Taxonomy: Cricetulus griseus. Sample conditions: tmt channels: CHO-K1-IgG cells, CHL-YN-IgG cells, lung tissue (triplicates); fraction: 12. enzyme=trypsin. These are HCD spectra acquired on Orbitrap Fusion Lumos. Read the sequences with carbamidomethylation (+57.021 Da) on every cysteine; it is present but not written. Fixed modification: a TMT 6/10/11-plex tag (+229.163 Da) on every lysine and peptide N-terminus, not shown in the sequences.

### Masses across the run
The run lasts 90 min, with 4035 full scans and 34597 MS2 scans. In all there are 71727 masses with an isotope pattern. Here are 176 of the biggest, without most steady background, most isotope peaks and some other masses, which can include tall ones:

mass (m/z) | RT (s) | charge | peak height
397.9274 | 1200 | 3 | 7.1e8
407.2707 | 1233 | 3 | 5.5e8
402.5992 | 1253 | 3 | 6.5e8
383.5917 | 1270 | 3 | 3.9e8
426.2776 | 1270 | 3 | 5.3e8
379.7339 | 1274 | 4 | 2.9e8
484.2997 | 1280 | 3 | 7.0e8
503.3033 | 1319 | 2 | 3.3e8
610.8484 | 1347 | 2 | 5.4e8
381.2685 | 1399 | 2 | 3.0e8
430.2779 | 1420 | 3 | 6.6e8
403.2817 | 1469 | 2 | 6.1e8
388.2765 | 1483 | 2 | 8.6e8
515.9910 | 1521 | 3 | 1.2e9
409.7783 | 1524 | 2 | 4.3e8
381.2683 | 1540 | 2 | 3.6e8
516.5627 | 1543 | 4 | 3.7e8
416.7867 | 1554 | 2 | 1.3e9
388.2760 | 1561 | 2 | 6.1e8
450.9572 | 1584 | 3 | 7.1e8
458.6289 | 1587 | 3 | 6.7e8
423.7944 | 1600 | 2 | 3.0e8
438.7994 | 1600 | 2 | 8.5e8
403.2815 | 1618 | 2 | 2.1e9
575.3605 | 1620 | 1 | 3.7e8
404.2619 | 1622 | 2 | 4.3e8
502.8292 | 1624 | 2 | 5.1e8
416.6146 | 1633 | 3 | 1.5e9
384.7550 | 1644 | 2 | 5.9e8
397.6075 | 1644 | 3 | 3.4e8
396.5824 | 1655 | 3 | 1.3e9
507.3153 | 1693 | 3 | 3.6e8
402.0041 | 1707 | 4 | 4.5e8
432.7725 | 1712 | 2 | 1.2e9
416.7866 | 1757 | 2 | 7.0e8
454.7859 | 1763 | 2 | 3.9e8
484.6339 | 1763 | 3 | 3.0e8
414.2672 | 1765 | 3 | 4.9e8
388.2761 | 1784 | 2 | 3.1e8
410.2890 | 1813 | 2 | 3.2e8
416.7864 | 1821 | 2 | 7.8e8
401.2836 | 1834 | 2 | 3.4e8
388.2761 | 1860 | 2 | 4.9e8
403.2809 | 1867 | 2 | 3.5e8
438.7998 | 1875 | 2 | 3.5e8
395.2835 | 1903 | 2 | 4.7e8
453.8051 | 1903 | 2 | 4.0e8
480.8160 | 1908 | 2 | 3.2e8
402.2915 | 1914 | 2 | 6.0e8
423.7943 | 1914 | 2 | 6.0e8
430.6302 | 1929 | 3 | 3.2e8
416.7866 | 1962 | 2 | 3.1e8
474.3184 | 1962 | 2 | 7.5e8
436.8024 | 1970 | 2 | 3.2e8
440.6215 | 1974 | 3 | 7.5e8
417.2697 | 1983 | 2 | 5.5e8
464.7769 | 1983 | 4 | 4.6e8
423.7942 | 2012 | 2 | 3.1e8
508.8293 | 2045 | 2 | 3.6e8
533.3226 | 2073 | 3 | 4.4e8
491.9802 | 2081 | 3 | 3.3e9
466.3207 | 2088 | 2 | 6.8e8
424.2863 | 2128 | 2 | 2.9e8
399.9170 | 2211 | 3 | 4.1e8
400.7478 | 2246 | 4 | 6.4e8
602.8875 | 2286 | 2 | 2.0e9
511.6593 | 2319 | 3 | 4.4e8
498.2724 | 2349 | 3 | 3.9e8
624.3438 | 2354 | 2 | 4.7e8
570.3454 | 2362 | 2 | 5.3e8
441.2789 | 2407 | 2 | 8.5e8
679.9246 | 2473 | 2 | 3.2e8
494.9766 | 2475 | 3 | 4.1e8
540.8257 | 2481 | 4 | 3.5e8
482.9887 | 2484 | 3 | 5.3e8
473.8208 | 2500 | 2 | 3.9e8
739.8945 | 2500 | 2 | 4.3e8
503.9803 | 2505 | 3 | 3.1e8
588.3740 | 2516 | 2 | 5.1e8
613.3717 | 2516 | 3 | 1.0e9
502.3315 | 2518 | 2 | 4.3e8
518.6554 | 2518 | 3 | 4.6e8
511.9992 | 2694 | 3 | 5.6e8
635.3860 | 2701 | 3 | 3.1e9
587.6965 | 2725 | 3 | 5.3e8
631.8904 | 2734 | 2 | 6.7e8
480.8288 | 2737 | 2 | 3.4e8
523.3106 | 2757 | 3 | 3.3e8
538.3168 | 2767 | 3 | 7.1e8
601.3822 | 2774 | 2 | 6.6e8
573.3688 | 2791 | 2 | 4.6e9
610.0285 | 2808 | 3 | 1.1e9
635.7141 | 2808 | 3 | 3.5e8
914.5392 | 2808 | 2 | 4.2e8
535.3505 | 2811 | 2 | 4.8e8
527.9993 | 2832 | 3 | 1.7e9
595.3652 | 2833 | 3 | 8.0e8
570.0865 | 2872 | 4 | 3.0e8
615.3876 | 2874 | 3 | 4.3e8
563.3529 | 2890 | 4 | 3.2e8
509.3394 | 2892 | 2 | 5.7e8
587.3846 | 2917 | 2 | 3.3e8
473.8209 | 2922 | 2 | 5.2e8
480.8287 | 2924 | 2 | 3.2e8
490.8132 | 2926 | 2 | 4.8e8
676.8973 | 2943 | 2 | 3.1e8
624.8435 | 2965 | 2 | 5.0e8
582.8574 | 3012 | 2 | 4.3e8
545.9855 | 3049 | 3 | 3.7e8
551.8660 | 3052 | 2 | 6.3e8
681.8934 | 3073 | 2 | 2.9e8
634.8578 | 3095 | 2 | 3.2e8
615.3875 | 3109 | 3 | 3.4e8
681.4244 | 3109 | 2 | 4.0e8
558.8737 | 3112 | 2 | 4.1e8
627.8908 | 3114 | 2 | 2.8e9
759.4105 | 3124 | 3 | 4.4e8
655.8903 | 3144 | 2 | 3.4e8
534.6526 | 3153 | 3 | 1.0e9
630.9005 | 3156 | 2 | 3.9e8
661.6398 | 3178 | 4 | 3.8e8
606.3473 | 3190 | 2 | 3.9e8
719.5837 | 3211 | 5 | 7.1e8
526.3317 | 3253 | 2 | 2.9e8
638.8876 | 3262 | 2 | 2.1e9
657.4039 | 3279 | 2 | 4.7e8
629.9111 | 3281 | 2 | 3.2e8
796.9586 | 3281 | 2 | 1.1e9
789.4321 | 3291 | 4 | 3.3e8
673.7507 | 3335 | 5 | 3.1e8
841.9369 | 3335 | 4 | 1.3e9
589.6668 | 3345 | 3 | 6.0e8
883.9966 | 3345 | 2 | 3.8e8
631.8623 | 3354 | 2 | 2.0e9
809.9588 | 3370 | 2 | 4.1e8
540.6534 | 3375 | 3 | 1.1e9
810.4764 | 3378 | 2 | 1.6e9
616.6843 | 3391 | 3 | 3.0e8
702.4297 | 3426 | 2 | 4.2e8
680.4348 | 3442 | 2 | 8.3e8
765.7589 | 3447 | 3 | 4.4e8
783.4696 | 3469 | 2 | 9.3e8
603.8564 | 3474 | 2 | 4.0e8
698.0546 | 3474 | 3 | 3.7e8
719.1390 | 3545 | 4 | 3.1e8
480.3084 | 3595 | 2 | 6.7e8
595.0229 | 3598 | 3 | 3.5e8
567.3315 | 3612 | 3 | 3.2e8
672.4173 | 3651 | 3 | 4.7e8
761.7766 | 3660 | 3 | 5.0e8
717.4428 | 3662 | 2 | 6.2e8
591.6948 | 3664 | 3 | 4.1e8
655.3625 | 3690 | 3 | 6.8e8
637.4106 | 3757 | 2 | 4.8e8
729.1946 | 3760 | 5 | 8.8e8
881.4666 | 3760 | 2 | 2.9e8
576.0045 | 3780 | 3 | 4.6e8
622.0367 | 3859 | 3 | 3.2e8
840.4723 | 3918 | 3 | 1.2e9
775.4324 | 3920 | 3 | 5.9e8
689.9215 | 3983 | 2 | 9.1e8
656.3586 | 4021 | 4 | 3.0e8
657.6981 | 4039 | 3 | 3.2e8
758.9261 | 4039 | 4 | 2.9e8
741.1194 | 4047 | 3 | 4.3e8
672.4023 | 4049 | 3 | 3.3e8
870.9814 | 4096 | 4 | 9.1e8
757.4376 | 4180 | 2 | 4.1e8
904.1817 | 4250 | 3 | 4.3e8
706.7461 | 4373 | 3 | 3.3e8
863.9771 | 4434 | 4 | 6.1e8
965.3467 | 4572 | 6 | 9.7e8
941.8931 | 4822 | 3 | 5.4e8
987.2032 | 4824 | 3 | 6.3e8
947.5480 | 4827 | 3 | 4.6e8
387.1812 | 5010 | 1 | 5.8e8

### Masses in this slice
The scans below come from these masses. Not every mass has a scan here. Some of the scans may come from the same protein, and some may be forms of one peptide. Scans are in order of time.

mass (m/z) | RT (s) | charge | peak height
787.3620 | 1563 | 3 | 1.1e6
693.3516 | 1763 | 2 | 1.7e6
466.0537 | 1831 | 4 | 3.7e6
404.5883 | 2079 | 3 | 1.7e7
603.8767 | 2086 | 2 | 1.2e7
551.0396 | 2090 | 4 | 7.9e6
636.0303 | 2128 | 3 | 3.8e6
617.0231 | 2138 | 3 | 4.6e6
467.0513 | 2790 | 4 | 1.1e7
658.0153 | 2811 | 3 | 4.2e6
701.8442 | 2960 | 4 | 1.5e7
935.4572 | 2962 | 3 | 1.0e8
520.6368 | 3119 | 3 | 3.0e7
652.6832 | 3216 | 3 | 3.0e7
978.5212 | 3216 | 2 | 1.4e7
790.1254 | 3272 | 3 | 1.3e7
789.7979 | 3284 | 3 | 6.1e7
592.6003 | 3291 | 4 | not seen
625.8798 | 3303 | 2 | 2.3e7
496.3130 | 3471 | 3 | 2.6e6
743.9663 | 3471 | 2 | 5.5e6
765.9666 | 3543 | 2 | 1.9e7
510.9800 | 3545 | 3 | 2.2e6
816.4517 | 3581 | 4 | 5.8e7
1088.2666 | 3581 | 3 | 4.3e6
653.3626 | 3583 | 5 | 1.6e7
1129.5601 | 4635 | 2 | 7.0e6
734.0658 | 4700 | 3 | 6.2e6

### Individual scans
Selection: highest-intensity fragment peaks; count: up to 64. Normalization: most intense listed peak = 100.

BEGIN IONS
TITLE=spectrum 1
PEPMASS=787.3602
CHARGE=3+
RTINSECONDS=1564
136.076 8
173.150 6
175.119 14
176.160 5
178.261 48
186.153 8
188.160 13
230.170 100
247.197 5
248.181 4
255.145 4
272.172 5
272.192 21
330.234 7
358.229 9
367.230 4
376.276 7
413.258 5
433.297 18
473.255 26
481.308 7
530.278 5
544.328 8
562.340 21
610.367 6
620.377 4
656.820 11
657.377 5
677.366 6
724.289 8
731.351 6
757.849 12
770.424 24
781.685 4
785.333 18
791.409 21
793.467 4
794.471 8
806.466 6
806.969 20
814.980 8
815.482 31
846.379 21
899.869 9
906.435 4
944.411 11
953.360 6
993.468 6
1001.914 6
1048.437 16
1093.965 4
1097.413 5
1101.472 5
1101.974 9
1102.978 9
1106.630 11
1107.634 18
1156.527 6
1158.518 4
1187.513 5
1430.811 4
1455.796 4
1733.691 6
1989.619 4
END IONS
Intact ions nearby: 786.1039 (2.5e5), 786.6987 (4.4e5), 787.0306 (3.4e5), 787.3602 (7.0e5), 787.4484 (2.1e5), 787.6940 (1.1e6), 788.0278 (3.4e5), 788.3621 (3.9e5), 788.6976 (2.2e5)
Potential peptides:
- QN[Deamidated]GSNDSDRYSDNDEGK | 99%
Peak annotations: 376.276 [y1]; 433.297 [y2]; 562.340 [y3]; 677.366 [y4]; 791.409 [y5]; 906.435 [y6]; 993.468 [y7]; 1156.527 [y8]; 656.820 [y9 2+]; 757.849 [y11 2+]; 944.411 [y15 2+]; 358.229 [b1]; 473.255 [b2]; 530.278 [b3]; 731.351 [b5]; 846.379 [b6]; 1048.437 [b8]; 785.333 [b12 2+]; 899.869 [b14 2+]; 544.328 [y3-H2O]; 1187.513 [b9-NH3]; 330.234 [a1]; 781.685 [precursor-NH3 3+]; 136.076 [imm Y]; 230.170 [cleaved tag]

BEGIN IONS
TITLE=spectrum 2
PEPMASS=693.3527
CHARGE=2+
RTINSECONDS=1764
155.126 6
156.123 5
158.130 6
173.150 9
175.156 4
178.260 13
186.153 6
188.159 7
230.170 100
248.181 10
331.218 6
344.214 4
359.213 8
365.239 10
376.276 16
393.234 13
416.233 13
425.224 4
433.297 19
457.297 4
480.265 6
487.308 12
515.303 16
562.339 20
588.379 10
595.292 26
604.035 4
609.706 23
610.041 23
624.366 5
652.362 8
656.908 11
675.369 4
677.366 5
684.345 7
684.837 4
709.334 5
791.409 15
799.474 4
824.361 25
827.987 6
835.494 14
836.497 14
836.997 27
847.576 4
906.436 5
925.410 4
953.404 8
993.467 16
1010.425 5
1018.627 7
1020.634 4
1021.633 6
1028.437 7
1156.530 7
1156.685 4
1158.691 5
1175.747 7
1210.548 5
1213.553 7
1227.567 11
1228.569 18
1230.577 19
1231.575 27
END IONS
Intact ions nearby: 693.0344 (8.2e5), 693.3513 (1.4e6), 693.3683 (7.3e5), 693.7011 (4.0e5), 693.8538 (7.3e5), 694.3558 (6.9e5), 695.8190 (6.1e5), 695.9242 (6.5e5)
Against scan 1, the neutral mass is about 974.37 Da lighter. Recurring here: that scan's y1, y2, y3, y4, y5, y6 and y7.
Potential peptides:
- YSDNDEGK | 99%
Peak annotations: 376.276 [y1]; 433.297 [y2]; 562.339 [y3]; 677.366 [y4]; 791.409 [y5]; 906.436 [y6]; 993.467 [y7]; 393.234 [b1]; 480.265 [b2]; 595.292 [b3]; 709.334 [b4]; 824.361 [b5]; 953.404 [b6]; 1010.425 [b7]; 365.239 [a1]; 925.410 [a6]; 684.345 [precursor-H2O 2+]; 684.837 [precursor-NH3 2+]; 230.170 [cleaved tag]

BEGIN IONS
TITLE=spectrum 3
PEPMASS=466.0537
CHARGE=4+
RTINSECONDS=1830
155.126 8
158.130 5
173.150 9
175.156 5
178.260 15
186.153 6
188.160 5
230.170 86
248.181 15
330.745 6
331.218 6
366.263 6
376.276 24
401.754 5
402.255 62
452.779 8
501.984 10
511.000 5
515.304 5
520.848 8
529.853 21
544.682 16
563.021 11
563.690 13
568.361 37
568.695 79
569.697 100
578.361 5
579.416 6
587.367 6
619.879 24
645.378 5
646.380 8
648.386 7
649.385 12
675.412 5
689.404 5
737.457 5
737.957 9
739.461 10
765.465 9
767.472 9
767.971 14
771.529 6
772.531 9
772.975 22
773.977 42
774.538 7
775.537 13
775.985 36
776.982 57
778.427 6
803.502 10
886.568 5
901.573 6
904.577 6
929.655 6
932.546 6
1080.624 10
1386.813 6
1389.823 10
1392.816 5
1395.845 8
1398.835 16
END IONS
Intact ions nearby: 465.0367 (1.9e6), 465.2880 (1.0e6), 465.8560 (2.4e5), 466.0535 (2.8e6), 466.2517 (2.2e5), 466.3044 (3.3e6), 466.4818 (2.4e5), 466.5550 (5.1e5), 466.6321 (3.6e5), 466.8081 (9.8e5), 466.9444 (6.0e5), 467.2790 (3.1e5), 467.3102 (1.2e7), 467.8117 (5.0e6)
Potential peptides:
- TKDEPVKK | 99%
Peak annotations: 376.276 [y1]; 929.655 [y4]; 529.853 [y5 2+]; 587.367 [y6 2+]; 511.000 [y7 3+]; 331.218 [b1]; 803.502 [b3]; 402.255 [b3 2+]; 932.546 [b4]; 515.304 [b5 2+]; 520.848 [y5-H2O 2+]; 578.361 [y6-H2O 2+]; 230.170 [cleaved tag]

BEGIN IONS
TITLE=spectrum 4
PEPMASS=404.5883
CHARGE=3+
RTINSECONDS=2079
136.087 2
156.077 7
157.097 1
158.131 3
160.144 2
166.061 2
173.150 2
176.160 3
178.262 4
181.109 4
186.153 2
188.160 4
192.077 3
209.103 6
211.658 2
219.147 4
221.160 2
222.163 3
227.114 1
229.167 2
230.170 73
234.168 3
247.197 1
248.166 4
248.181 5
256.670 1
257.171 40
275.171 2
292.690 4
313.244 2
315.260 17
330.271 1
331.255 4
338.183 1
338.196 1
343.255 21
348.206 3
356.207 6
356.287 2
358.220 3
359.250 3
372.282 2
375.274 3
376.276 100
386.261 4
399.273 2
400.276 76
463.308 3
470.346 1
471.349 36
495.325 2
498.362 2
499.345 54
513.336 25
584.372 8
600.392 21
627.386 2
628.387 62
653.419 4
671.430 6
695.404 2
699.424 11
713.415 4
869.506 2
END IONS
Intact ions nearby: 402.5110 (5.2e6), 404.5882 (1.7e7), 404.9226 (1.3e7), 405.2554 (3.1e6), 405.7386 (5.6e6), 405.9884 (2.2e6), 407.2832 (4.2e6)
Potential peptides:
- IGVEAHK | 99%
Peak annotations: 376.276 [y1]; 513.336 [y2]; 257.171 [y2 2+]; 584.372 [y3]; 292.690 [y3 2+]; 713.415 [y4]; 869.506 [y6]; 343.255 [b1]; 400.276 [b2]; 499.345 [b3]; 628.387 [b4]; 699.424 [b5]; 359.250 [y1-NH3]; 495.325 [y2-H2O]; 695.404 [y4-H2O]; 348.206 [y4-H2O 2+]; 315.260 [a1]; 372.282 [a2]; 471.349 [a3]; 600.392 [a4]; 671.430 [a5]; 157.097 [internal GV]; 181.109 [internal AH-CO]; 209.103 [internal AH]; 230.170 [cleaved tag]

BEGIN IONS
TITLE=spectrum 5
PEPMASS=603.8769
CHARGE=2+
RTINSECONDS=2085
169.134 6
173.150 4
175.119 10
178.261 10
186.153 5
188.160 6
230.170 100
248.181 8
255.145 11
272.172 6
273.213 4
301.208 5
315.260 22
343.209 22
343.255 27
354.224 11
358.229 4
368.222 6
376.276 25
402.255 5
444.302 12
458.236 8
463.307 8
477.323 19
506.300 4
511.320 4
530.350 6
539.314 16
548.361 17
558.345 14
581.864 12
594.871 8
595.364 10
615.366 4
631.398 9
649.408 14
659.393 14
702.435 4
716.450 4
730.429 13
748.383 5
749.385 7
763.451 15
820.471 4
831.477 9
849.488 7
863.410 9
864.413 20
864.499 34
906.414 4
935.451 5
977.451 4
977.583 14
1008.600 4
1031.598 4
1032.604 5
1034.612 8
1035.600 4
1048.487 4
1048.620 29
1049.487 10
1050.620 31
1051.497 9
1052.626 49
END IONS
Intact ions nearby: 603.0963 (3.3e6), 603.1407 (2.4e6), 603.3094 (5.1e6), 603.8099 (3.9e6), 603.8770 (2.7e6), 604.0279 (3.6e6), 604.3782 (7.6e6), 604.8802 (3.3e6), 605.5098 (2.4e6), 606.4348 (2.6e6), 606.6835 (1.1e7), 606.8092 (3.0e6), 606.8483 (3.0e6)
Potential peptides:
- LTNTATK | 99%
Peak annotations: 376.276 [y1]; 477.323 [y2]; 548.361 [y3]; 649.408 [y4]; 763.451 [y5]; 864.499 [y6]; 343.255 [b1]; 444.302 [b2]; 558.345 [b3]; 659.393 [b4]; 730.429 [b5]; 831.477 [b6]; 631.398 [y4-H2O]; 315.260 [a1]; 530.350 [a3]; 702.435 [a5]; 594.871 [precursor-H2O 2+]; 595.364 [precursor-NH3 2+]; 230.170 [cleaved tag]

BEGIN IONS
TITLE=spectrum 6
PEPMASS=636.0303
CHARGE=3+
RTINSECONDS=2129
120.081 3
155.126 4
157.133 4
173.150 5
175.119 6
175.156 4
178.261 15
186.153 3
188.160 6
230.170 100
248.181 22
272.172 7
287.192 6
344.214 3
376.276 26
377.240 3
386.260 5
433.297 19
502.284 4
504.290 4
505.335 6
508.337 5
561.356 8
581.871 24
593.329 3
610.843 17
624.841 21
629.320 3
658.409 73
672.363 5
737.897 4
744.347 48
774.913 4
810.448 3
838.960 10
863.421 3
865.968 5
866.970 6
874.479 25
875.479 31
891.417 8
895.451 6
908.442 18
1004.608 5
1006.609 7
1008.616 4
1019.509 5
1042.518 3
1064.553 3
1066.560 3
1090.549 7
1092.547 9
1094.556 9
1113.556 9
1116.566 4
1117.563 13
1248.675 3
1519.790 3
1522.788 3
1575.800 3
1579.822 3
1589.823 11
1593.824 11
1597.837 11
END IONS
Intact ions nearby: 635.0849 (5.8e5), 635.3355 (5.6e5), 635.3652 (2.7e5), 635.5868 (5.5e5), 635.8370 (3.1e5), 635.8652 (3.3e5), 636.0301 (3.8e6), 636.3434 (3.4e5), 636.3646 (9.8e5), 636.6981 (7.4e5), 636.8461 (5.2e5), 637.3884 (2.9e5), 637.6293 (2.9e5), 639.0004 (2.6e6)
Potential peptides:
- GGGGGGGDFKPQGK | 99%
Peak annotations: 376.276 [y1]; 433.297 [y2]; 561.356 [y3]; 658.409 [y4]; 508.337 [y5 2+]; 581.871 [y6 2+]; 810.448 [y13 2+]; 287.192 [b1]; 344.214 [b2]; 629.320 [b7]; 744.347 [b8]; 891.417 [b9]; 1248.675 [b10]; 624.841 [b10 2+]; 863.421 [a9]; 120.081 [imm F]; 230.170 [cleaved tag]

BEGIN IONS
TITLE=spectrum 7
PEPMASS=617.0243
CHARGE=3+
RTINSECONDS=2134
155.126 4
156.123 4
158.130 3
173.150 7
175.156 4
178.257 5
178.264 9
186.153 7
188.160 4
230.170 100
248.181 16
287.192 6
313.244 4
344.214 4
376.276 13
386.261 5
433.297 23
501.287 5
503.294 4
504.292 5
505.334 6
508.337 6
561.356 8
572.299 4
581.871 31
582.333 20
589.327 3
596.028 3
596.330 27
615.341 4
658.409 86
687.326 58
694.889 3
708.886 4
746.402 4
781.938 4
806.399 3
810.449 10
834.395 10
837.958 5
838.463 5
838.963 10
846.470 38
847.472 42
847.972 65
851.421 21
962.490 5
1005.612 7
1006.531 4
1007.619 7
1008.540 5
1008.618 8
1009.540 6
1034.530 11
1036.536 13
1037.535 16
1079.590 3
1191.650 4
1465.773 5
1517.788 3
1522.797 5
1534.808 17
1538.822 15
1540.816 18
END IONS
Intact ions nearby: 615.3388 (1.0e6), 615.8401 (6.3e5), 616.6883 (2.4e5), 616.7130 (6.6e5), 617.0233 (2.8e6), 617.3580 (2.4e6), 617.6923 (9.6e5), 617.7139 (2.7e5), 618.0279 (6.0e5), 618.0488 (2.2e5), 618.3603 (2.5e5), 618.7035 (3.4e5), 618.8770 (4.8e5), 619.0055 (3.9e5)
Against scan 6, this peptide measures about 57.02 Da lighter. Recurring here: scan 6's b1, b2, y1, y2, y3, y4, y5 2+ and y6 2+. Shifted by that mass, divided by the ion's charge: scan 6's b7 to 572.299 (b6 here), b8 to 687.326 (b7 here), b9 to 834.395 (b8 here), b10 to 1191.650 (b9 here), b10 2+ to 596.330 (b9 2+ here).
Potential peptides:
- GGGGGGDFKPQGK | 99%
Peak annotations: 376.276 [y1]; 433.297 [y2]; 561.356 [y3]; 658.409 [y4]; 508.337 [y5 2+]; 581.871 [y6 2+]; 781.938 [y12 2+]; 287.192 [b1]; 344.214 [b2]; 572.299 [b6]; 687.326 [b7]; 834.395 [b8]; 1191.650 [b9]; 596.330 [b9 2+]; 708.886 [b11 2+]; 806.399 [a8]; 230.170 [cleaved tag]

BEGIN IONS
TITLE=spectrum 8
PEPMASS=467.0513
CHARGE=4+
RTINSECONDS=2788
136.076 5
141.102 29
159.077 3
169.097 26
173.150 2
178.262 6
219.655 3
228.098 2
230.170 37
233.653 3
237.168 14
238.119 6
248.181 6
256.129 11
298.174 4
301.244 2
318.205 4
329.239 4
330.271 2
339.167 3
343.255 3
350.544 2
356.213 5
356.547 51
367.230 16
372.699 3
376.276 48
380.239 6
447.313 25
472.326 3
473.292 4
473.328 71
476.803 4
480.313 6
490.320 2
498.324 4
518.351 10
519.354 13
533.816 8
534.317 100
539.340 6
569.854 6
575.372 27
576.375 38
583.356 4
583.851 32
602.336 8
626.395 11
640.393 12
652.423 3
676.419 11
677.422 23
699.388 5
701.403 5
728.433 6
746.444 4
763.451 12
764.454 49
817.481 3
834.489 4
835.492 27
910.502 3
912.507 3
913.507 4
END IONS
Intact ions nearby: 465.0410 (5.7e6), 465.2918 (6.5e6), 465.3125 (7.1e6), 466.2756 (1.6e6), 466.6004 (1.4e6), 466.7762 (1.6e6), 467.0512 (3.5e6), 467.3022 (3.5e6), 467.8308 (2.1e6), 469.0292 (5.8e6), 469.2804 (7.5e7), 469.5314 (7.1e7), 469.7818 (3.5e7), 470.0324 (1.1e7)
Potential peptides:
- HVEKDVLIPK | 99%
Peak annotations: 376.276 [y1]; 473.328 [y2]; 237.168 [y2 2+]; 367.230 [b1]; 233.653 [b2 2+]; 298.174 [b3 2+]; 476.803 [b4 2+]; 318.205 [b4 3+]; 534.317 [b5 2+]; 356.547 [b5 3+]; 583.851 [b6 2+]; 640.393 [b7 2+]; 473.292 [internal KD]; 602.336 [internal EKD]; 701.403 [internal VEKD]; 230.170 [cleaved tag]

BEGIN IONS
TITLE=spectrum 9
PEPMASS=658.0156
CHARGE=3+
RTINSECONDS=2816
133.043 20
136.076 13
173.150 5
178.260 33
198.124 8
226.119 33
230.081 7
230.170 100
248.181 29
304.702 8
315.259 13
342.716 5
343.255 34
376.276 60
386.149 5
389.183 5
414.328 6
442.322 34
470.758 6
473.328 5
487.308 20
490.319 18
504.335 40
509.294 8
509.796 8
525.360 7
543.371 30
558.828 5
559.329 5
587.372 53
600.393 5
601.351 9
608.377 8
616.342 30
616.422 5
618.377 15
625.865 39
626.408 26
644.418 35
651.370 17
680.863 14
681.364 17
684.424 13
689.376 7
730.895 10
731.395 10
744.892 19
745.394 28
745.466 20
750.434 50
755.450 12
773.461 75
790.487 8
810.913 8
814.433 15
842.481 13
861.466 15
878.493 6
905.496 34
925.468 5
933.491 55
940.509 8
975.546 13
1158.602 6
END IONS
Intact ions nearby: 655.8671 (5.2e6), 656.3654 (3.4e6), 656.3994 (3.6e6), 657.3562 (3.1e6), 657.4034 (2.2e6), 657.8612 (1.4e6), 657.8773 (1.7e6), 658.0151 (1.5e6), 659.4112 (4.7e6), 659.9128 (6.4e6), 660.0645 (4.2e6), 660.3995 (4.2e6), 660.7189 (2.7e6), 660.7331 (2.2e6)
Potential peptides:
- LVTTECPQYM[Oxidation]QK | 99%
Peak annotations: 376.276 [y1]; 504.335 [y2]; 651.370 [y3]; 814.433 [y4]; 343.255 [b1]; 442.322 [b2]; 543.371 [b3]; 644.418 [b4]; 773.461 [b5]; 933.491 [b6]; 1158.602 [b8]; 487.308 [y2-NH3]; 587.372 [y3-CH4SO]; 750.434 [y4-CH4SO]; 878.493 [y5-CH4SO]; 925.468 [y5-NH3]; 975.546 [y6-CH4SO]; 525.360 [b3-H2O]; 626.408 [b4-H2O]; 755.450 [b5-H2O]; 315.259 [a1]; 414.328 [a2]; 616.422 [a4]; 745.466 [a5]; 905.496 [a6]; 386.149 [internal CPQ]; 389.183 [internal PQY]; 133.043 [imm C(cam)]; 136.076 [imm Y]; 230.170 [cleaved tag]

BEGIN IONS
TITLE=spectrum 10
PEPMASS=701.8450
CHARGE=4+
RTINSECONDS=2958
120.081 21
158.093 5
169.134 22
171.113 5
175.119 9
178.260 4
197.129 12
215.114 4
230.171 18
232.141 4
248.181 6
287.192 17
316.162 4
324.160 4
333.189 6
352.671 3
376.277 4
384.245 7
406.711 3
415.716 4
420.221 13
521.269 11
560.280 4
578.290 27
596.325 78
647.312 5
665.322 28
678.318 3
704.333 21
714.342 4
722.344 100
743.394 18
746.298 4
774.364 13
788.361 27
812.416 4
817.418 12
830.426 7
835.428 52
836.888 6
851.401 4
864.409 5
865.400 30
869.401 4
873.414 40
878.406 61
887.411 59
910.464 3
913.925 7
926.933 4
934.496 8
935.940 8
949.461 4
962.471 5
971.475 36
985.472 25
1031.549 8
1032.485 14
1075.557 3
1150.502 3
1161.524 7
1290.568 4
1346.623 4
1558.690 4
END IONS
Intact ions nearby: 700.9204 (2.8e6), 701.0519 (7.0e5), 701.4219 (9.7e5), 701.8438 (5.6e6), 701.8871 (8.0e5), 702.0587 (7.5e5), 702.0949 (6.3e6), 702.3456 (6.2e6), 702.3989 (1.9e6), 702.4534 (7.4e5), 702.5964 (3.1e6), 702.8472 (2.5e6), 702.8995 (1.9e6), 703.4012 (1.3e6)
Potential peptides:
- GPPDFSSDEEREPTPVLGSGTSTGR | 99%
Peak annotations: 175.119 [y1]; 232.141 [y2]; 333.189 [y3]; 420.221 [y4]; 521.269 [y5]; 578.290 [y6]; 665.322 [y7]; 722.344 [y8]; 835.428 [y9]; 934.496 [y10]; 1031.549 [y11]; 287.192 [b1]; 384.245 [b2]; 596.325 [b4]; 743.394 [b5]; 830.426 [b6]; 1032.485 [b8]; 1161.524 [b9]; 1290.568 [b10]; 788.361 [b12 2+]; 836.888 [b13 2+]; 887.411 [b14 2+]; 935.940 [b15 2+]; 985.472 [b16 2+]; 158.093 [y1-NH3]; 215.114 [y2-NH3]; 316.162 [y3-NH3]; 560.280 [y6-H2O]; 647.312 [y7-H2O]; 324.160 [y7-H2O 2+]; 704.333 [y8-H2O]; 352.671 [y8-H2O 2+]; 817.418 [y9-H2O]; 812.416 [b6-H2O]; 1558.690 [b12-NH3]; 878.406 [b14-H2O 2+]; 926.933 [b15-H2O 2+]; 169.134 [internal PV-CO]; 171.113 [internal LG]; 197.129 [internal PV]; 120.081 [imm F]; 230.171 [cleaved tag]

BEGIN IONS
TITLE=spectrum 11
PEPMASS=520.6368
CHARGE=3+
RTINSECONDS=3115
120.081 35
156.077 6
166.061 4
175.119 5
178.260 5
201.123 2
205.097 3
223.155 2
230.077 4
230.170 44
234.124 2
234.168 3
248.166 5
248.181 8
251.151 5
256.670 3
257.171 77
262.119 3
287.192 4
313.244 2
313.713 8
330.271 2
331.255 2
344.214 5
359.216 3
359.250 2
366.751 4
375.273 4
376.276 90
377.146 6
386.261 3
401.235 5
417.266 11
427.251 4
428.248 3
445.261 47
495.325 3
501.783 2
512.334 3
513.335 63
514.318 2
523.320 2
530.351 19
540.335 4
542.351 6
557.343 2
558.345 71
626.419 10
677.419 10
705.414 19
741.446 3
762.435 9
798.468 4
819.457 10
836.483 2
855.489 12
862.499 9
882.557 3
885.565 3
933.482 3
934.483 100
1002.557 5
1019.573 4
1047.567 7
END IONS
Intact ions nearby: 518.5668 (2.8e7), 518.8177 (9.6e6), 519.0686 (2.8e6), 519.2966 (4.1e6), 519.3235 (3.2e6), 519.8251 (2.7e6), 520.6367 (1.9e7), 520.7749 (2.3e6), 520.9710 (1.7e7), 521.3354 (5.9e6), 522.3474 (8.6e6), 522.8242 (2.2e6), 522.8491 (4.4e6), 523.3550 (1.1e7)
Potential peptides:
- GGTLFGGDIHK | 99%
Peak annotations: 376.276 [y1]; 513.335 [y2]; 257.171 [y2 2+]; 626.419 [y3]; 313.713 [y3 2+]; 741.446 [y4]; 798.468 [y5]; 855.489 [y6]; 428.248 [y6 2+]; 1002.557 [y7]; 501.783 [y7 2+]; 287.192 [b1]; 344.214 [b2]; 445.261 [b3]; 558.345 [b4]; 705.414 [b5]; 762.435 [b6]; 819.457 [b7]; 934.483 [b8]; 1047.567 [b9]; 359.250 [y1-NH3]; 495.325 [y2-H2O]; 427.251 [b3-H2O]; 540.335 [b4-H2O]; 417.266 [a3]; 530.351 [a4]; 677.419 [a5]; 1019.573 [a9]; 205.097 [internal FG]; 223.155 [internal IH-CO]; 230.077 [internal GGD]; 251.151 [internal IH]; 262.119 [internal FGG]; 377.146 [internal FGGD]; 120.081 [imm F]; 230.170 [cleaved tag]

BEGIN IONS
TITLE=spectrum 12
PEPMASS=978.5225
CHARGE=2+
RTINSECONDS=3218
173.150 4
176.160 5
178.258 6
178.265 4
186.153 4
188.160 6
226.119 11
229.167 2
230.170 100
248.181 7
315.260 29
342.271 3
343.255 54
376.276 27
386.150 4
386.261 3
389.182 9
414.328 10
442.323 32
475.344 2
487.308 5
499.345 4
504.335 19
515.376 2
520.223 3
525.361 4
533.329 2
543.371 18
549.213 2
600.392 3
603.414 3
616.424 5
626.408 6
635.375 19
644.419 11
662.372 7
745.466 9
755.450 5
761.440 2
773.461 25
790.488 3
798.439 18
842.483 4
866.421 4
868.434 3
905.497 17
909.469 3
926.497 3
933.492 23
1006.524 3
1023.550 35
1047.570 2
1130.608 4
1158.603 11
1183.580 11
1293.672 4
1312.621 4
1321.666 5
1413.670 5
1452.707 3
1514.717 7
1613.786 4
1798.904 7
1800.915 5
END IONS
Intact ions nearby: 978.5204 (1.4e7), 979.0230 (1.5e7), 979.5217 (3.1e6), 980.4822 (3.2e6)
Against scan 9, this peptide measures about 15.99 Da lighter. Recurring here: scan 9's b2, b3, b4, b5, b6, b8, y1 and y2. Moved by the same mass: scan 9's y3 to 635.375, y4 to 798.439.
Potential peptides:
- LVTTECPQYMQK | 99%
Peak annotations: 376.276 [y1]; 504.335 [y2]; 635.375 [y3]; 798.439 [y4]; 926.497 [y5]; 1023.550 [y6]; 1183.580 [y7]; 1312.621 [y8]; 1413.670 [y9]; 1514.717 [y10]; 1613.786 [y11]; 343.255 [b1]; 442.323 [b2]; 543.371 [b3]; 644.419 [b4]; 773.461 [b5]; 933.492 [b6]; 1158.603 [b8]; 1321.666 [b9]; 1452.707 [b10]; 487.308 [y2-NH3]; 909.469 [y5-NH3]; 1006.524 [y6-NH3]; 525.361 [b3-H2O]; 626.408 [b4-H2O]; 755.450 [b5-H2O]; 315.260 [a1]; 414.328 [a2]; 515.376 [a3]; 616.424 [a4]; 745.466 [a5]; 905.497 [a6]; 1130.608 [a8]; 1293.672 [a9]; 226.119 [internal PQ]; 386.150 [internal CPQ]; 389.182 [internal PQY]; 520.223 [internal PQYM]; 549.213 [internal CPQY]; 230.170 [cleaved tag]

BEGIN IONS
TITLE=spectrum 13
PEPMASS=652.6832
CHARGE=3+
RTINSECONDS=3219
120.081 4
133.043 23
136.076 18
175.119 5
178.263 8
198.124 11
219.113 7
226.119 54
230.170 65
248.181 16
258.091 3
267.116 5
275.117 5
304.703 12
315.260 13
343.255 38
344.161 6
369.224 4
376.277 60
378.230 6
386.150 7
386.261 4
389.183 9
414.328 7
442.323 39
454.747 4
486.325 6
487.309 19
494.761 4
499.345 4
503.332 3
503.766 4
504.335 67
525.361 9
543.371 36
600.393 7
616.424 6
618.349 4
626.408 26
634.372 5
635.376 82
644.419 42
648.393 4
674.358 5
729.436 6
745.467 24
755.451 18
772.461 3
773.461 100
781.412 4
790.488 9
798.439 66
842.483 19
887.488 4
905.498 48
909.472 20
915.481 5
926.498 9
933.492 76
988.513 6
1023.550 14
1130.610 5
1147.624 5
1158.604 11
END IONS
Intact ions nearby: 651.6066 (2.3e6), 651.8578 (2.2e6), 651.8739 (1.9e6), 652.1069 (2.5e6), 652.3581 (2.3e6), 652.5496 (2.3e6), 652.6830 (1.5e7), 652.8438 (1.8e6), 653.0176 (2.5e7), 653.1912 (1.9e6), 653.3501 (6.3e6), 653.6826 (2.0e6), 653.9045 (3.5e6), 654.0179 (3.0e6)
The same neutral mass as scan 12, in a different charge state and at about the same time. The peaks in common include scan 12's b6, b8, y1, y2, y3, y4, y5 and y6.
Potential peptides:
- LVTTECPQYMQK | 99%
Peak annotations: 376.277 [y1]; 504.335 [y2]; 635.376 [y3]; 798.439 [y4]; 926.498 [y5]; 1023.550 [y6]; 343.255 [b1]; 442.323 [b2]; 543.371 [b3]; 644.419 [b4]; 773.461 [b5]; 933.492 [b6]; 1158.604 [b8]; 486.325 [y2-H2O]; 487.309 [y2-NH3]; 618.349 [y3-NH3]; 781.412 [y4-NH3]; 909.472 [y5-NH3]; 503.766 [y6-NH3 2+]; 525.361 [b3-H2O]; 626.408 [b4-H2O]; 755.451 [b5-H2O]; 915.481 [b6-H2O]; 315.260 [a1]; 414.328 [a2]; 616.424 [a4]; 745.467 [a5]; 905.498 [a6]; 1130.610 [a8]; 198.124 [internal PQ-CO]; 226.119 [internal PQ]; 258.091 [internal CP]; 386.150 [internal CPQ]; 389.183 [internal PQY]; 133.043 [imm C(cam)]; 136.076 [imm Y]; 230.170 [cleaved tag]

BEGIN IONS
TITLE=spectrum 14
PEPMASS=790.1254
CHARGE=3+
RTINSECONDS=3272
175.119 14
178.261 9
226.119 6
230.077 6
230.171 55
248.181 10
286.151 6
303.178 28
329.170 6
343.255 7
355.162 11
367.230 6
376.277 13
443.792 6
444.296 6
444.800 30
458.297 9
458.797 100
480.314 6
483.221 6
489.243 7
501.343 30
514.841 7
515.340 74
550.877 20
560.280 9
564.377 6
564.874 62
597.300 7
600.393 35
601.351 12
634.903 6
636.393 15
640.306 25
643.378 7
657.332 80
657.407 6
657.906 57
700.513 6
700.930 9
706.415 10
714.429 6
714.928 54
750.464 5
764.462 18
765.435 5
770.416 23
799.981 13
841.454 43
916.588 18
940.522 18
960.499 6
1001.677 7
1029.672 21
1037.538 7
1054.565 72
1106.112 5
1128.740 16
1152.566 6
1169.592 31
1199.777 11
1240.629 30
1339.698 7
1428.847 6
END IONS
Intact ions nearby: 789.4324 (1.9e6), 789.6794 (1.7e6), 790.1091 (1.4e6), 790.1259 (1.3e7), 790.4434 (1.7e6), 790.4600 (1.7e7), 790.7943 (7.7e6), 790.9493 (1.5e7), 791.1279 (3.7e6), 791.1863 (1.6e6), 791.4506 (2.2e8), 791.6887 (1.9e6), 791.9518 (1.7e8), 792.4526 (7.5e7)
Potential peptides:
- LKSELVAN[Deamidated]NVALPAGEQR | 99%
Peak annotations: 175.119 [y1]; 303.178 [y2]; 489.243 [y4]; 560.280 [y5]; 657.332 [y6]; 329.170 [y6 2+]; 770.416 [y7]; 841.454 [y8]; 940.522 [y9]; 1054.565 [y10]; 1169.592 [y11]; 1240.629 [y12]; 1339.698 [y13]; 343.255 [b1]; 700.513 [b2]; 916.588 [b4]; 458.797 [b4 2+]; 1029.672 [b5]; 515.340 [b5 2+]; 1128.740 [b6]; 564.874 [b6 2+]; 1199.777 [b7]; 600.393 [b7 2+]; 657.906 [b8 2+]; 1428.847 [b9]; 714.928 [b9 2+]; 764.462 [b10 2+]; 799.981 [b11 2+]; 286.151 [y2-NH3]; 640.306 [y6-NH3]; 1037.538 [y10-NH3]; 1152.566 [y11-NH3]; 706.415 [b9-NH3 2+]; 1001.677 [a5]; 226.119 [internal PAG]; 230.077 [internal N[Deamidated]N]; 355.162 [internal PAGE]; 483.221 [internal PAGEQ]; 230.171 [cleaved tag]

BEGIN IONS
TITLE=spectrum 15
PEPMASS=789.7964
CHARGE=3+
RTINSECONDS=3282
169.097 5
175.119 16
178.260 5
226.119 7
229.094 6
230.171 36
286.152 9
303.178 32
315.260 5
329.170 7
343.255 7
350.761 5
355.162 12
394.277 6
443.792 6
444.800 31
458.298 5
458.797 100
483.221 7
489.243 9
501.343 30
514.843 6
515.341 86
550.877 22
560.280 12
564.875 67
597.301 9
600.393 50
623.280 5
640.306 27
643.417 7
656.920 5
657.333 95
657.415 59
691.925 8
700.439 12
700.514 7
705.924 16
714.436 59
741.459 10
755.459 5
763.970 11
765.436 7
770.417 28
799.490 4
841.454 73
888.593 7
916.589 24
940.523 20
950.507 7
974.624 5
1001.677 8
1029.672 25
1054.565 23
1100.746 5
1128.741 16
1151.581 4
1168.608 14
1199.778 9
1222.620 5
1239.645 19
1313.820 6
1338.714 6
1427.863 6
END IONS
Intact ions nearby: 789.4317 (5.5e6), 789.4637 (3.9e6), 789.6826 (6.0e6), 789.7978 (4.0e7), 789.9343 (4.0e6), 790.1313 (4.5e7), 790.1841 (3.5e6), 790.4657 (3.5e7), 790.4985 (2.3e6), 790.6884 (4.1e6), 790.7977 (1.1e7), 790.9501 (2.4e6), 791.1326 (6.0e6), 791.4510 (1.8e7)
Relative to scan 14, the neutral mass is about 0.99 Da lighter. Recurring here: scan 14's y4, y5, y6, y6 2+, y7, y8, y9 and y10. Shifted by that mass, divided by the ion's charge: that scan's b8 2+ to 657.415, b9 to 1427.863, b9 2+ to 714.436, b10 2+ to 763.970, b11 2+ to 799.490.
Potential peptides:
- LKSELVANNVALPAGEQR | 99%
Peak annotations: 175.119 [y1]; 303.178 [y2]; 489.243 [y4]; 560.280 [y5]; 657.333 [y6]; 329.170 [y6 2+]; 770.417 [y7]; 841.454 [y8]; 940.523 [y9]; 1054.565 [y10]; 1168.608 [y11]; 1239.645 [y12]; 1338.714 [y13]; 343.255 [b1]; 700.514 [b2]; 350.761 [b2 2+]; 394.277 [b3 2+]; 916.589 [b4]; 458.797 [b4 2+]; 1029.672 [b5]; 515.341 [b5 2+]; 1128.741 [b6]; 564.875 [b6 2+]; 1199.778 [b7]; 600.393 [b7 2+]; 1313.820 [b8]; 657.415 [b8 2+]; 1427.863 [b9]; 714.436 [b9 2+]; 763.970 [b10 2+]; 799.490 [b11 2+]; 286.152 [y2-NH3]; 640.306 [y6-NH3]; 1151.581 [y11-NH3]; 1222.620 [y12-NH3]; 705.924 [b9-NH3 2+]; 755.459 [b10-NH3 2+]; 315.260 [a1]; 888.593 [a4]; 1001.677 [a5]; 1100.746 [a6]; 169.097 [internal PA]; 226.119 [internal PAG]; 229.094 [internal NN]; 355.162 [internal PAGE]; 483.221 [internal PAGEQ]; 230.171 [cleaved tag]

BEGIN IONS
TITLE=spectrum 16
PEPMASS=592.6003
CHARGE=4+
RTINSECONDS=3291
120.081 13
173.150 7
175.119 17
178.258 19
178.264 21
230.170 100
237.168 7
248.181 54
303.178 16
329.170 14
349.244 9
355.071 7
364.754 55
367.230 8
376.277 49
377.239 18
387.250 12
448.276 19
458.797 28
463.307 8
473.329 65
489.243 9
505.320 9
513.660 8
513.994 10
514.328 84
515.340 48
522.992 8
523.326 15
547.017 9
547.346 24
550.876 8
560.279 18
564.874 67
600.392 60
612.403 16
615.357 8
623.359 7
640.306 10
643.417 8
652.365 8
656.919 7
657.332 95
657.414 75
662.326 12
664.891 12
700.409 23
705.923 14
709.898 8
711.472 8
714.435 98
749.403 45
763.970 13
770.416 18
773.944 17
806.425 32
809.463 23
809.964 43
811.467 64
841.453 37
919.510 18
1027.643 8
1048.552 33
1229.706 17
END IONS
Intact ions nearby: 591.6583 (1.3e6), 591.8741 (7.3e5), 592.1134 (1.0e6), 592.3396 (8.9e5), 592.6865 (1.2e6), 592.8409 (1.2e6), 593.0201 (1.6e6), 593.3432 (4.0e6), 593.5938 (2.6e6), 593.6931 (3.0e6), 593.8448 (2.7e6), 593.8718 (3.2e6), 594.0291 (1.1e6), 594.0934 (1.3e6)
The same neutral mass as scan 15, at another charge and at about the same time. The peaks in common include that scan's y1, y2, y4, y5, y6, y6 2+, y7 and y8.
Potential peptides:
- LKSELVANNVALPAGEQR | 99%
Peak annotations: 175.119 [y1]; 303.178 [y2]; 489.243 [y4]; 560.279 [y5]; 657.332 [y6]; 329.170 [y6 2+]; 770.416 [y7]; 841.453 [y8]; 458.797 [b4 2+]; 515.340 [b5 2+]; 564.874 [b6 2+]; 600.392 [b7 2+]; 657.414 [b8 2+]; 714.435 [b9 2+]; 763.970 [b10 2+]; 640.306 [y6-NH3]; 705.923 [b9-NH3 2+]; 230.170 [cleaved tag]

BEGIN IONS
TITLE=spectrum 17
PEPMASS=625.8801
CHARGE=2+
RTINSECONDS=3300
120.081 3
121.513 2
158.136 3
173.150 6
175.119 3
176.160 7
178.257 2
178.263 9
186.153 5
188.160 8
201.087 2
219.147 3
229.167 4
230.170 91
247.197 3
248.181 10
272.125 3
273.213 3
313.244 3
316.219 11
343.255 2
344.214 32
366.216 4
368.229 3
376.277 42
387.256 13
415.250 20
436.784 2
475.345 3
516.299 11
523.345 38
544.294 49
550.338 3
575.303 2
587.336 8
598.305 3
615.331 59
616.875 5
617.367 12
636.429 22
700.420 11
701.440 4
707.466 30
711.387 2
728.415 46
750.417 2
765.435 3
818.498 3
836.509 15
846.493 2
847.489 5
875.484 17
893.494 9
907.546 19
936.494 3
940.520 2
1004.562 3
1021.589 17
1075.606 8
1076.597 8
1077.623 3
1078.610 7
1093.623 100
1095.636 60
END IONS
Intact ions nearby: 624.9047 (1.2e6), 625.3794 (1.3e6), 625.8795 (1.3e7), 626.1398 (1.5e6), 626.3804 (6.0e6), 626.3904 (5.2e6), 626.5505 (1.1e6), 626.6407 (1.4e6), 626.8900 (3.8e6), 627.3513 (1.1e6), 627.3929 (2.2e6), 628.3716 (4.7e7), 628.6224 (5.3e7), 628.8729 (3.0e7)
Potential peptides:
- NAEALFK | 99%
Peak annotations: 376.277 [y1]; 523.345 [y2]; 636.429 [y3]; 707.466 [y4]; 836.509 [y5]; 907.546 [y6]; 344.214 [b1]; 415.250 [b2]; 544.294 [b3]; 615.331 [b4]; 728.415 [b5]; 875.484 [b6]; 818.498 [y5-H2O]; 598.305 [b4-NH3]; 711.387 [b5-NH3]; 316.219 [a1]; 387.256 [a2]; 516.299 [a3]; 587.336 [a4]; 700.420 [a5]; 847.489 [a6]; 616.875 [precursor-H2O 2+]; 617.367 [precursor-NH3 2+]; 201.087 [internal AE]; 272.125 [internal AEA]; 120.081 [imm F]; 230.170 [cleaved tag]

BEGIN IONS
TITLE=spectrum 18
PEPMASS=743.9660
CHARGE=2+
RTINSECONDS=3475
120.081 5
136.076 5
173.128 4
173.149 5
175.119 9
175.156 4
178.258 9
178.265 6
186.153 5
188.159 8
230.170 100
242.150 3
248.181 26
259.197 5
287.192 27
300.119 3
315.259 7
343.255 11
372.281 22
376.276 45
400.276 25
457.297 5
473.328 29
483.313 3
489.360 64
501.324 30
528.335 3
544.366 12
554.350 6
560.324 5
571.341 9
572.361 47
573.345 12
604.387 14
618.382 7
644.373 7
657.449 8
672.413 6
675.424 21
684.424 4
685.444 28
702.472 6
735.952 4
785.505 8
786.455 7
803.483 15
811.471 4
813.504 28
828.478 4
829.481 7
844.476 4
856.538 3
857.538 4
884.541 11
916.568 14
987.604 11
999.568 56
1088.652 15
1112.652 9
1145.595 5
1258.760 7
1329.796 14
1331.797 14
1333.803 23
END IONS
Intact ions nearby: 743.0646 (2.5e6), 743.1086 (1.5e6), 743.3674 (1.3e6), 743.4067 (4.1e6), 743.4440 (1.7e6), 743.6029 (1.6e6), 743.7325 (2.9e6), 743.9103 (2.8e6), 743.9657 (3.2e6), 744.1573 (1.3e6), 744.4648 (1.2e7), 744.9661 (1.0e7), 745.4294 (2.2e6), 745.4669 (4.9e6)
Potential peptides:
- LTEVIASAPK | 90%
Peak annotations: 376.276 [y1]; 473.328 [y2]; 544.366 [y3]; 343.255 [b1]; 573.345 [b3]; 672.413 [b4]; 785.505 [b5]; 856.538 [b6]; 684.424 [y5-H2O]; 315.259 [a1]; 230.170 [cleaved tag]
Another precursor seems to contribute: GITALQADIK, 2+, precursor 744.47. Ions: 400.276 [b2]; 489.360 [y2]; 501.324 [b3]; 572.361 [b4]; 604.387 [y3]; 675.424 [y4]; 685.444 [b5]; 803.483 [y5]; 813.504 [b6]; 884.541 [b7]; 916.568 [y6]; 987.604 [y7]; 999.568 [b8]; 1088.652 [y8]; 1112.652 [b9]

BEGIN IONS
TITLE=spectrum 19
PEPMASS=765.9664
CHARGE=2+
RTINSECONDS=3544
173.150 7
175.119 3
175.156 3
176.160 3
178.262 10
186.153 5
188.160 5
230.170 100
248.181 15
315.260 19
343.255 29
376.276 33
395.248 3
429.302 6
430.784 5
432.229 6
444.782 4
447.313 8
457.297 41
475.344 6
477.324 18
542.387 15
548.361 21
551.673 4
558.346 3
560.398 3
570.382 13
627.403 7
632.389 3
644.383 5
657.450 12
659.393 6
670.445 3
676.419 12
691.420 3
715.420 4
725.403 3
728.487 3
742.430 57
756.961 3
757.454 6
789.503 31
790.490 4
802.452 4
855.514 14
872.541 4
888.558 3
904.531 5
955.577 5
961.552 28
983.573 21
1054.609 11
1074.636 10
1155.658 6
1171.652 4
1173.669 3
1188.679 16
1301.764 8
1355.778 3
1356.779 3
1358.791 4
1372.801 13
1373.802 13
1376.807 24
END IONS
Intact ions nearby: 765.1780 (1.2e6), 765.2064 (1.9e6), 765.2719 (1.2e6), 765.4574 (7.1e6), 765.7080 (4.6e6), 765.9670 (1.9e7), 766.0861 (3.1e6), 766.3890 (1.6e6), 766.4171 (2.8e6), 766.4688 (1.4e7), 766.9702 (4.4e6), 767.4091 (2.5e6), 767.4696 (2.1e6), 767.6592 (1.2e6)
Potential peptides:
- LNIGDLQATK | 99%
Peak annotations: 376.276 [y1]; 477.324 [y2]; 548.361 [y3]; 676.419 [y4]; 789.503 [y5]; 904.531 [y6]; 961.552 [y7]; 1074.636 [y8]; 1188.679 [y9]; 343.255 [b1]; 457.297 [b2]; 570.382 [b3]; 627.403 [b4]; 742.430 [b5]; 855.514 [b6]; 983.573 [b7]; 1054.609 [b8]; 1155.658 [b9]; 659.393 [y4-NH3]; 1171.652 [y9-NH3]; 725.403 [b5-NH3]; 315.260 [a1]; 429.302 [a2]; 542.387 [a3]; 955.577 [a7]; 756.961 [precursor-H2O 2+]; 757.454 [precursor-NH3 2+]; 230.170 [cleaved tag]

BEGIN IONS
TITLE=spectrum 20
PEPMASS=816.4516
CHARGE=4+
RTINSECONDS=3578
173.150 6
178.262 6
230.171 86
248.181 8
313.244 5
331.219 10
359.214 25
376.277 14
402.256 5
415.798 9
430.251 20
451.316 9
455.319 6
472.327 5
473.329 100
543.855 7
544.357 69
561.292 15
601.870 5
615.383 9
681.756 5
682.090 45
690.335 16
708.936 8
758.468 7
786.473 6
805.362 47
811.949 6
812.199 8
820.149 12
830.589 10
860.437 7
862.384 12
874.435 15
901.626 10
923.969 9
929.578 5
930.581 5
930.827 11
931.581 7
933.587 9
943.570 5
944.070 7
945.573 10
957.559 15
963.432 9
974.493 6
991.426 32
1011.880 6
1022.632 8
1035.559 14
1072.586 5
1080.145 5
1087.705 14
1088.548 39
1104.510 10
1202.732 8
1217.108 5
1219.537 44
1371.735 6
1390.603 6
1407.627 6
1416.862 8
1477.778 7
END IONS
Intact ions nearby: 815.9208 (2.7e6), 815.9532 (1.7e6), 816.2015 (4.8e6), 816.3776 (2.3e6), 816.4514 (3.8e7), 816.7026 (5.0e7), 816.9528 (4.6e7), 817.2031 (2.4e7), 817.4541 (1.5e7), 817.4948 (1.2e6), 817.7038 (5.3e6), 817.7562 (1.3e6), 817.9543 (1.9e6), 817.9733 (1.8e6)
Potential peptides:
- EAMEDGEIDGNKVTLDWAKPK | 99%
Peak annotations: 376.277 [y1]; 473.329 [y2]; 830.589 [y3]; 415.798 [y3 2+]; 901.626 [y4]; 451.316 [y4 2+]; 1087.705 [y5]; 544.357 [y5 2+]; 1202.732 [y6]; 601.870 [y6 2+]; 1416.862 [y8]; 708.936 [y8 2+]; 758.468 [y9 2+]; 1022.632 [y12 2+]; 682.090 [y12 3+]; 1080.145 [y13 2+]; 820.149 [y16 3+]; 359.214 [b1]; 430.251 [b2]; 561.292 [b3]; 690.335 [b4]; 805.362 [b5]; 862.384 [b6]; 991.426 [b7]; 1104.510 [b8]; 1219.537 [b9]; 1390.603 [b11]; 874.435 [b12 2+]; 923.969 [b13 2+]; 974.493 [b14 2+]; 1088.548 [b16 2+]; 1217.108 [b18 2+]; 930.827 [b19 3+]; 455.319 [y2-H2O]; 331.219 [a1]; 402.256 [a2]; 963.432 [a7]; 811.949 [precursor-H2O 4+]; 812.199 [precursor-NH3 4+]; 615.383 [internal WAK]; 230.171 [cleaved tag]

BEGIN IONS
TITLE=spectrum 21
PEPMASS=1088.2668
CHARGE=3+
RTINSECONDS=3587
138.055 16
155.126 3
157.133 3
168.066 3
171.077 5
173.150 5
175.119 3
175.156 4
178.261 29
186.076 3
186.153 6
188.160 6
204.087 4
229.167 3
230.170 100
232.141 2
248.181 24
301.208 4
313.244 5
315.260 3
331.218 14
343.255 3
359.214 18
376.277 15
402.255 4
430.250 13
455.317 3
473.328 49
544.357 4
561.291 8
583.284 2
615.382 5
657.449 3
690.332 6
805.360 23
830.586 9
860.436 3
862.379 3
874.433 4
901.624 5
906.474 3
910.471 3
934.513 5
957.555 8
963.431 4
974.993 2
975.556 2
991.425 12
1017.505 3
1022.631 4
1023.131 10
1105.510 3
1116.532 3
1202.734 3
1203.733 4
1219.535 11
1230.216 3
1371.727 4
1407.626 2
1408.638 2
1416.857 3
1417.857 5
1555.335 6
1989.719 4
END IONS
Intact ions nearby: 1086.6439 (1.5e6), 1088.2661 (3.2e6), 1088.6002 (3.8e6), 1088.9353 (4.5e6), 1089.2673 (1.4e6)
Same neutral mass as scan 20, at another charge and at about the same time. Recurring here: scan 20's y1, y2, y3, y4, y5 2+, y6, y8 and y12 2+.
Potential peptides:
- EAMEDGEIDGNKVTLDWAKPK | 99%
Peak annotations: 376.277 [y1]; 473.328 [y2]; 830.586 [y3]; 901.624 [y4]; 544.357 [y5 2+]; 1202.734 [y6]; 1416.857 [y8]; 1022.631 [y12 2+]; 359.214 [b1]; 430.250 [b2]; 561.291 [b3]; 690.332 [b4]; 805.360 [b5]; 862.379 [b6]; 991.425 [b7]; 1219.535 [b9]; 874.433 [b12 2+]; 455.317 [y2-H2O]; 331.218 [a1]; 402.255 [a2]; 963.431 [a7]; 615.382 [internal WAK]; 230.170 [cleaved tag]; 1203.733 [y6 M+1]; 1417.857 [y8 M+1]

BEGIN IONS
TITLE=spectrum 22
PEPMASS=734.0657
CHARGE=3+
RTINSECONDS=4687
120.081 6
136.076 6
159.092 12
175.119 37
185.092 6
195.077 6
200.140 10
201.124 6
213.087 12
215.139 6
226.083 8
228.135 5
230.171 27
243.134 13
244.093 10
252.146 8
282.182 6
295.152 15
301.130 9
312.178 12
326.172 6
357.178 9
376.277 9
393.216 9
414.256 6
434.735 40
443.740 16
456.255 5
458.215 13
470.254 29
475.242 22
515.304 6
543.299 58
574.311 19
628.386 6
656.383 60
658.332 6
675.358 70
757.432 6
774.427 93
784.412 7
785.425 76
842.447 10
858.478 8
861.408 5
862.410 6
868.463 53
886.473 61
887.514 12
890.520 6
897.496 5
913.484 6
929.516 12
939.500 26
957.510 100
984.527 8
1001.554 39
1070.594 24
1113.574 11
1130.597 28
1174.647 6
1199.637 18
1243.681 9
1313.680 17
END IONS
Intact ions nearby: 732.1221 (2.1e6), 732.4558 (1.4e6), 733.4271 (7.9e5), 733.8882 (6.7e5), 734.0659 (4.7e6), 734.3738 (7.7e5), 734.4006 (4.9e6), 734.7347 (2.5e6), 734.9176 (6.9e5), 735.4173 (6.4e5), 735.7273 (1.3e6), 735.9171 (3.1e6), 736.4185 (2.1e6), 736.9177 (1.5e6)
Potential peptides:
- PSELETALENIVTVYHR | 99%
Peak annotations: 175.119 [y1]; 312.178 [y2]; 475.242 [y3]; 574.311 [y4]; 675.358 [y5]; 774.427 [y6]; 887.514 [y7]; 1001.554 [y8]; 1130.597 [y9]; 1243.681 [y10]; 414.256 [b2]; 543.299 [b3]; 656.383 [b4]; 785.425 [b5]; 886.473 [b6]; 957.510 [b7]; 1070.594 [b8]; 1199.637 [b9]; 1313.680 [b10]; 295.152 [y2-NH3]; 458.215 [y3-NH3]; 658.332 [y5-NH3]; 984.527 [y8-NH3]; 1113.574 [y9-NH3]; 868.463 [b6-H2O]; 939.500 [b7-H2O]; 515.304 [a3]; 628.386 [a4]; 757.432 [a5]; 858.478 [a6]; 929.516 [a7]; 200.140 [internal NI-CO]; 201.124 [internal VT]; 215.139 [internal EL-CO]; 226.083 [internal EN-H2O]; 228.135 [internal NI]; 243.134 [internal EL]; 244.093 [internal EN]; 301.130 [internal YH]; 357.178 [internal LEN]; 136.076 [imm Y]; 230.171 [cleaved tag]

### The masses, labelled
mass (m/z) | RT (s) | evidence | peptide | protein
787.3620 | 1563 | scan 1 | QN[Deamidated]GSNDSDRYSDNDEGK | Lamina-associated polypeptide 2, isoforms beta/delta/epsilon/gamma (A0A061ILB0)
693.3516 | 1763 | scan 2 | YSDNDEGK | Lamina-associated polypeptide 2, isoforms beta/delta/epsilon/gamma (A0A061ILB0)
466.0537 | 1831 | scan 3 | TKDEPVKK | Ribosome quality control complex subunit NEMF (A0A8C2MHG6)
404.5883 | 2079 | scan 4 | IGVEAHK | S100a8
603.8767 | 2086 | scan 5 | LTNTATK | P4ha1
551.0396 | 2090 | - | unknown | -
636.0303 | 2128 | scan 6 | GGGGGGGDFKPQGK | Ncl
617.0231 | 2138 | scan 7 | GGGGGGDFKPQGK | Ncl
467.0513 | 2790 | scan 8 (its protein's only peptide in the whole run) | HVEKDVLIPK | COX assembly mitochondrial protein (A0A8C2LP65) (rests on one peptide)
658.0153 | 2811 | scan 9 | LVTTECPQYM[Oxidation]QK | S100a8
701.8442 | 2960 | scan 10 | GPPDFSSDEEREPTPVLGSGTSTGR | Lamina-associated polypeptide 2, isoforms beta/delta/epsilon/gamma (A0A061ILB0)
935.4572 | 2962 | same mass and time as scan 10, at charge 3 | GPPDFSSDEEREPTPVLGSGTSTGR | Lamina-associated polypeptide 2, isoforms beta/delta/epsilon/gamma (A0A061ILB0)
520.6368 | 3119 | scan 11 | GGTLFGGDIHK | Lamina-associated polypeptide 2, isoforms beta/delta/epsilon/gamma (A0A061ILB0)
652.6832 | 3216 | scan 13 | LVTTECPQYMQK | S100a8
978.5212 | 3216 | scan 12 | LVTTECPQYMQK | S100a8
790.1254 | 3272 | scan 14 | LKSELVAN[Deamidated]NVALPAGEQR | Lamina-associated polypeptide 2, isoforms beta/delta/epsilon/gamma (A0A061ILB0)
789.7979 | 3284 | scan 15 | LKSELVANNVALPAGEQR | Lamina-associated polypeptide 2, isoforms beta/delta/epsilon/gamma (A0A061ILB0)
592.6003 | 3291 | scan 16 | LKSELVANNVALPAGEQR | Lamina-associated polypeptide 2, isoforms beta/delta/epsilon/gamma (A0A061ILB0)
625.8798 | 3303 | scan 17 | NAEALFK | S100a8
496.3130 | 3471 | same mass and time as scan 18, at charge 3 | LTEVIASAPK | Ribosome quality control complex subunit NEMF (A0A8C2MHG6)
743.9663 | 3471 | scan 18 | LTEVIASAPK | Ribosome quality control complex subunit NEMF (A0A8C2MHG6)
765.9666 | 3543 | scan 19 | LNIGDLQATK | Psmd13
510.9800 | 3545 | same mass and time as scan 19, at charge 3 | LNIGDLQATK | Psmd13
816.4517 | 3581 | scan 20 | EAMEDGEIDGNKVTLDWAKPK | Ncl
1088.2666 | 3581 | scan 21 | EAMEDGEIDGNKVTLDWAKPK | Ncl
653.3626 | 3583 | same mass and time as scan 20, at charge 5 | EAMEDGEIDGNKVTLDWAKPK | Ncl
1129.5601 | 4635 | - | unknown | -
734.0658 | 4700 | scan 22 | PSELETALENIVTVYHR | S100a8

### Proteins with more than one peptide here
- Scans 1, 2, 10, 11, 14, 15 and 16: 5 peptides of Lamina-associated polypeptide 2, isoforms beta/delta/epsilon/gamma (H671_1g3499, A0A061ILB0). These scans cover residues 16-33, 61-85, 173-189 and 673-683 of its 965 residues.
- Scans 3 and 18: 2 peptides of Ribosome quality control complex subunit NEMF (LOC100771080, A0A8C2MHG6). These scans cover residues 170-179 and 914-921 of its 1073 residues.
- Scans 4, 9, 12, 13, 17 and 22: 4 peptides of Protein S100 (S100a8, A0A061IM07). These scans cover residues 2-18, 37-48, 50-56 and 78-84 of its 89 residues.
- Scans 6, 7, 20 and 21: 3 peptides of Nucleolin (Ncl, A0A8C2QPD9). These scans cover residues 629-649 and 697-710 of its 715 residues.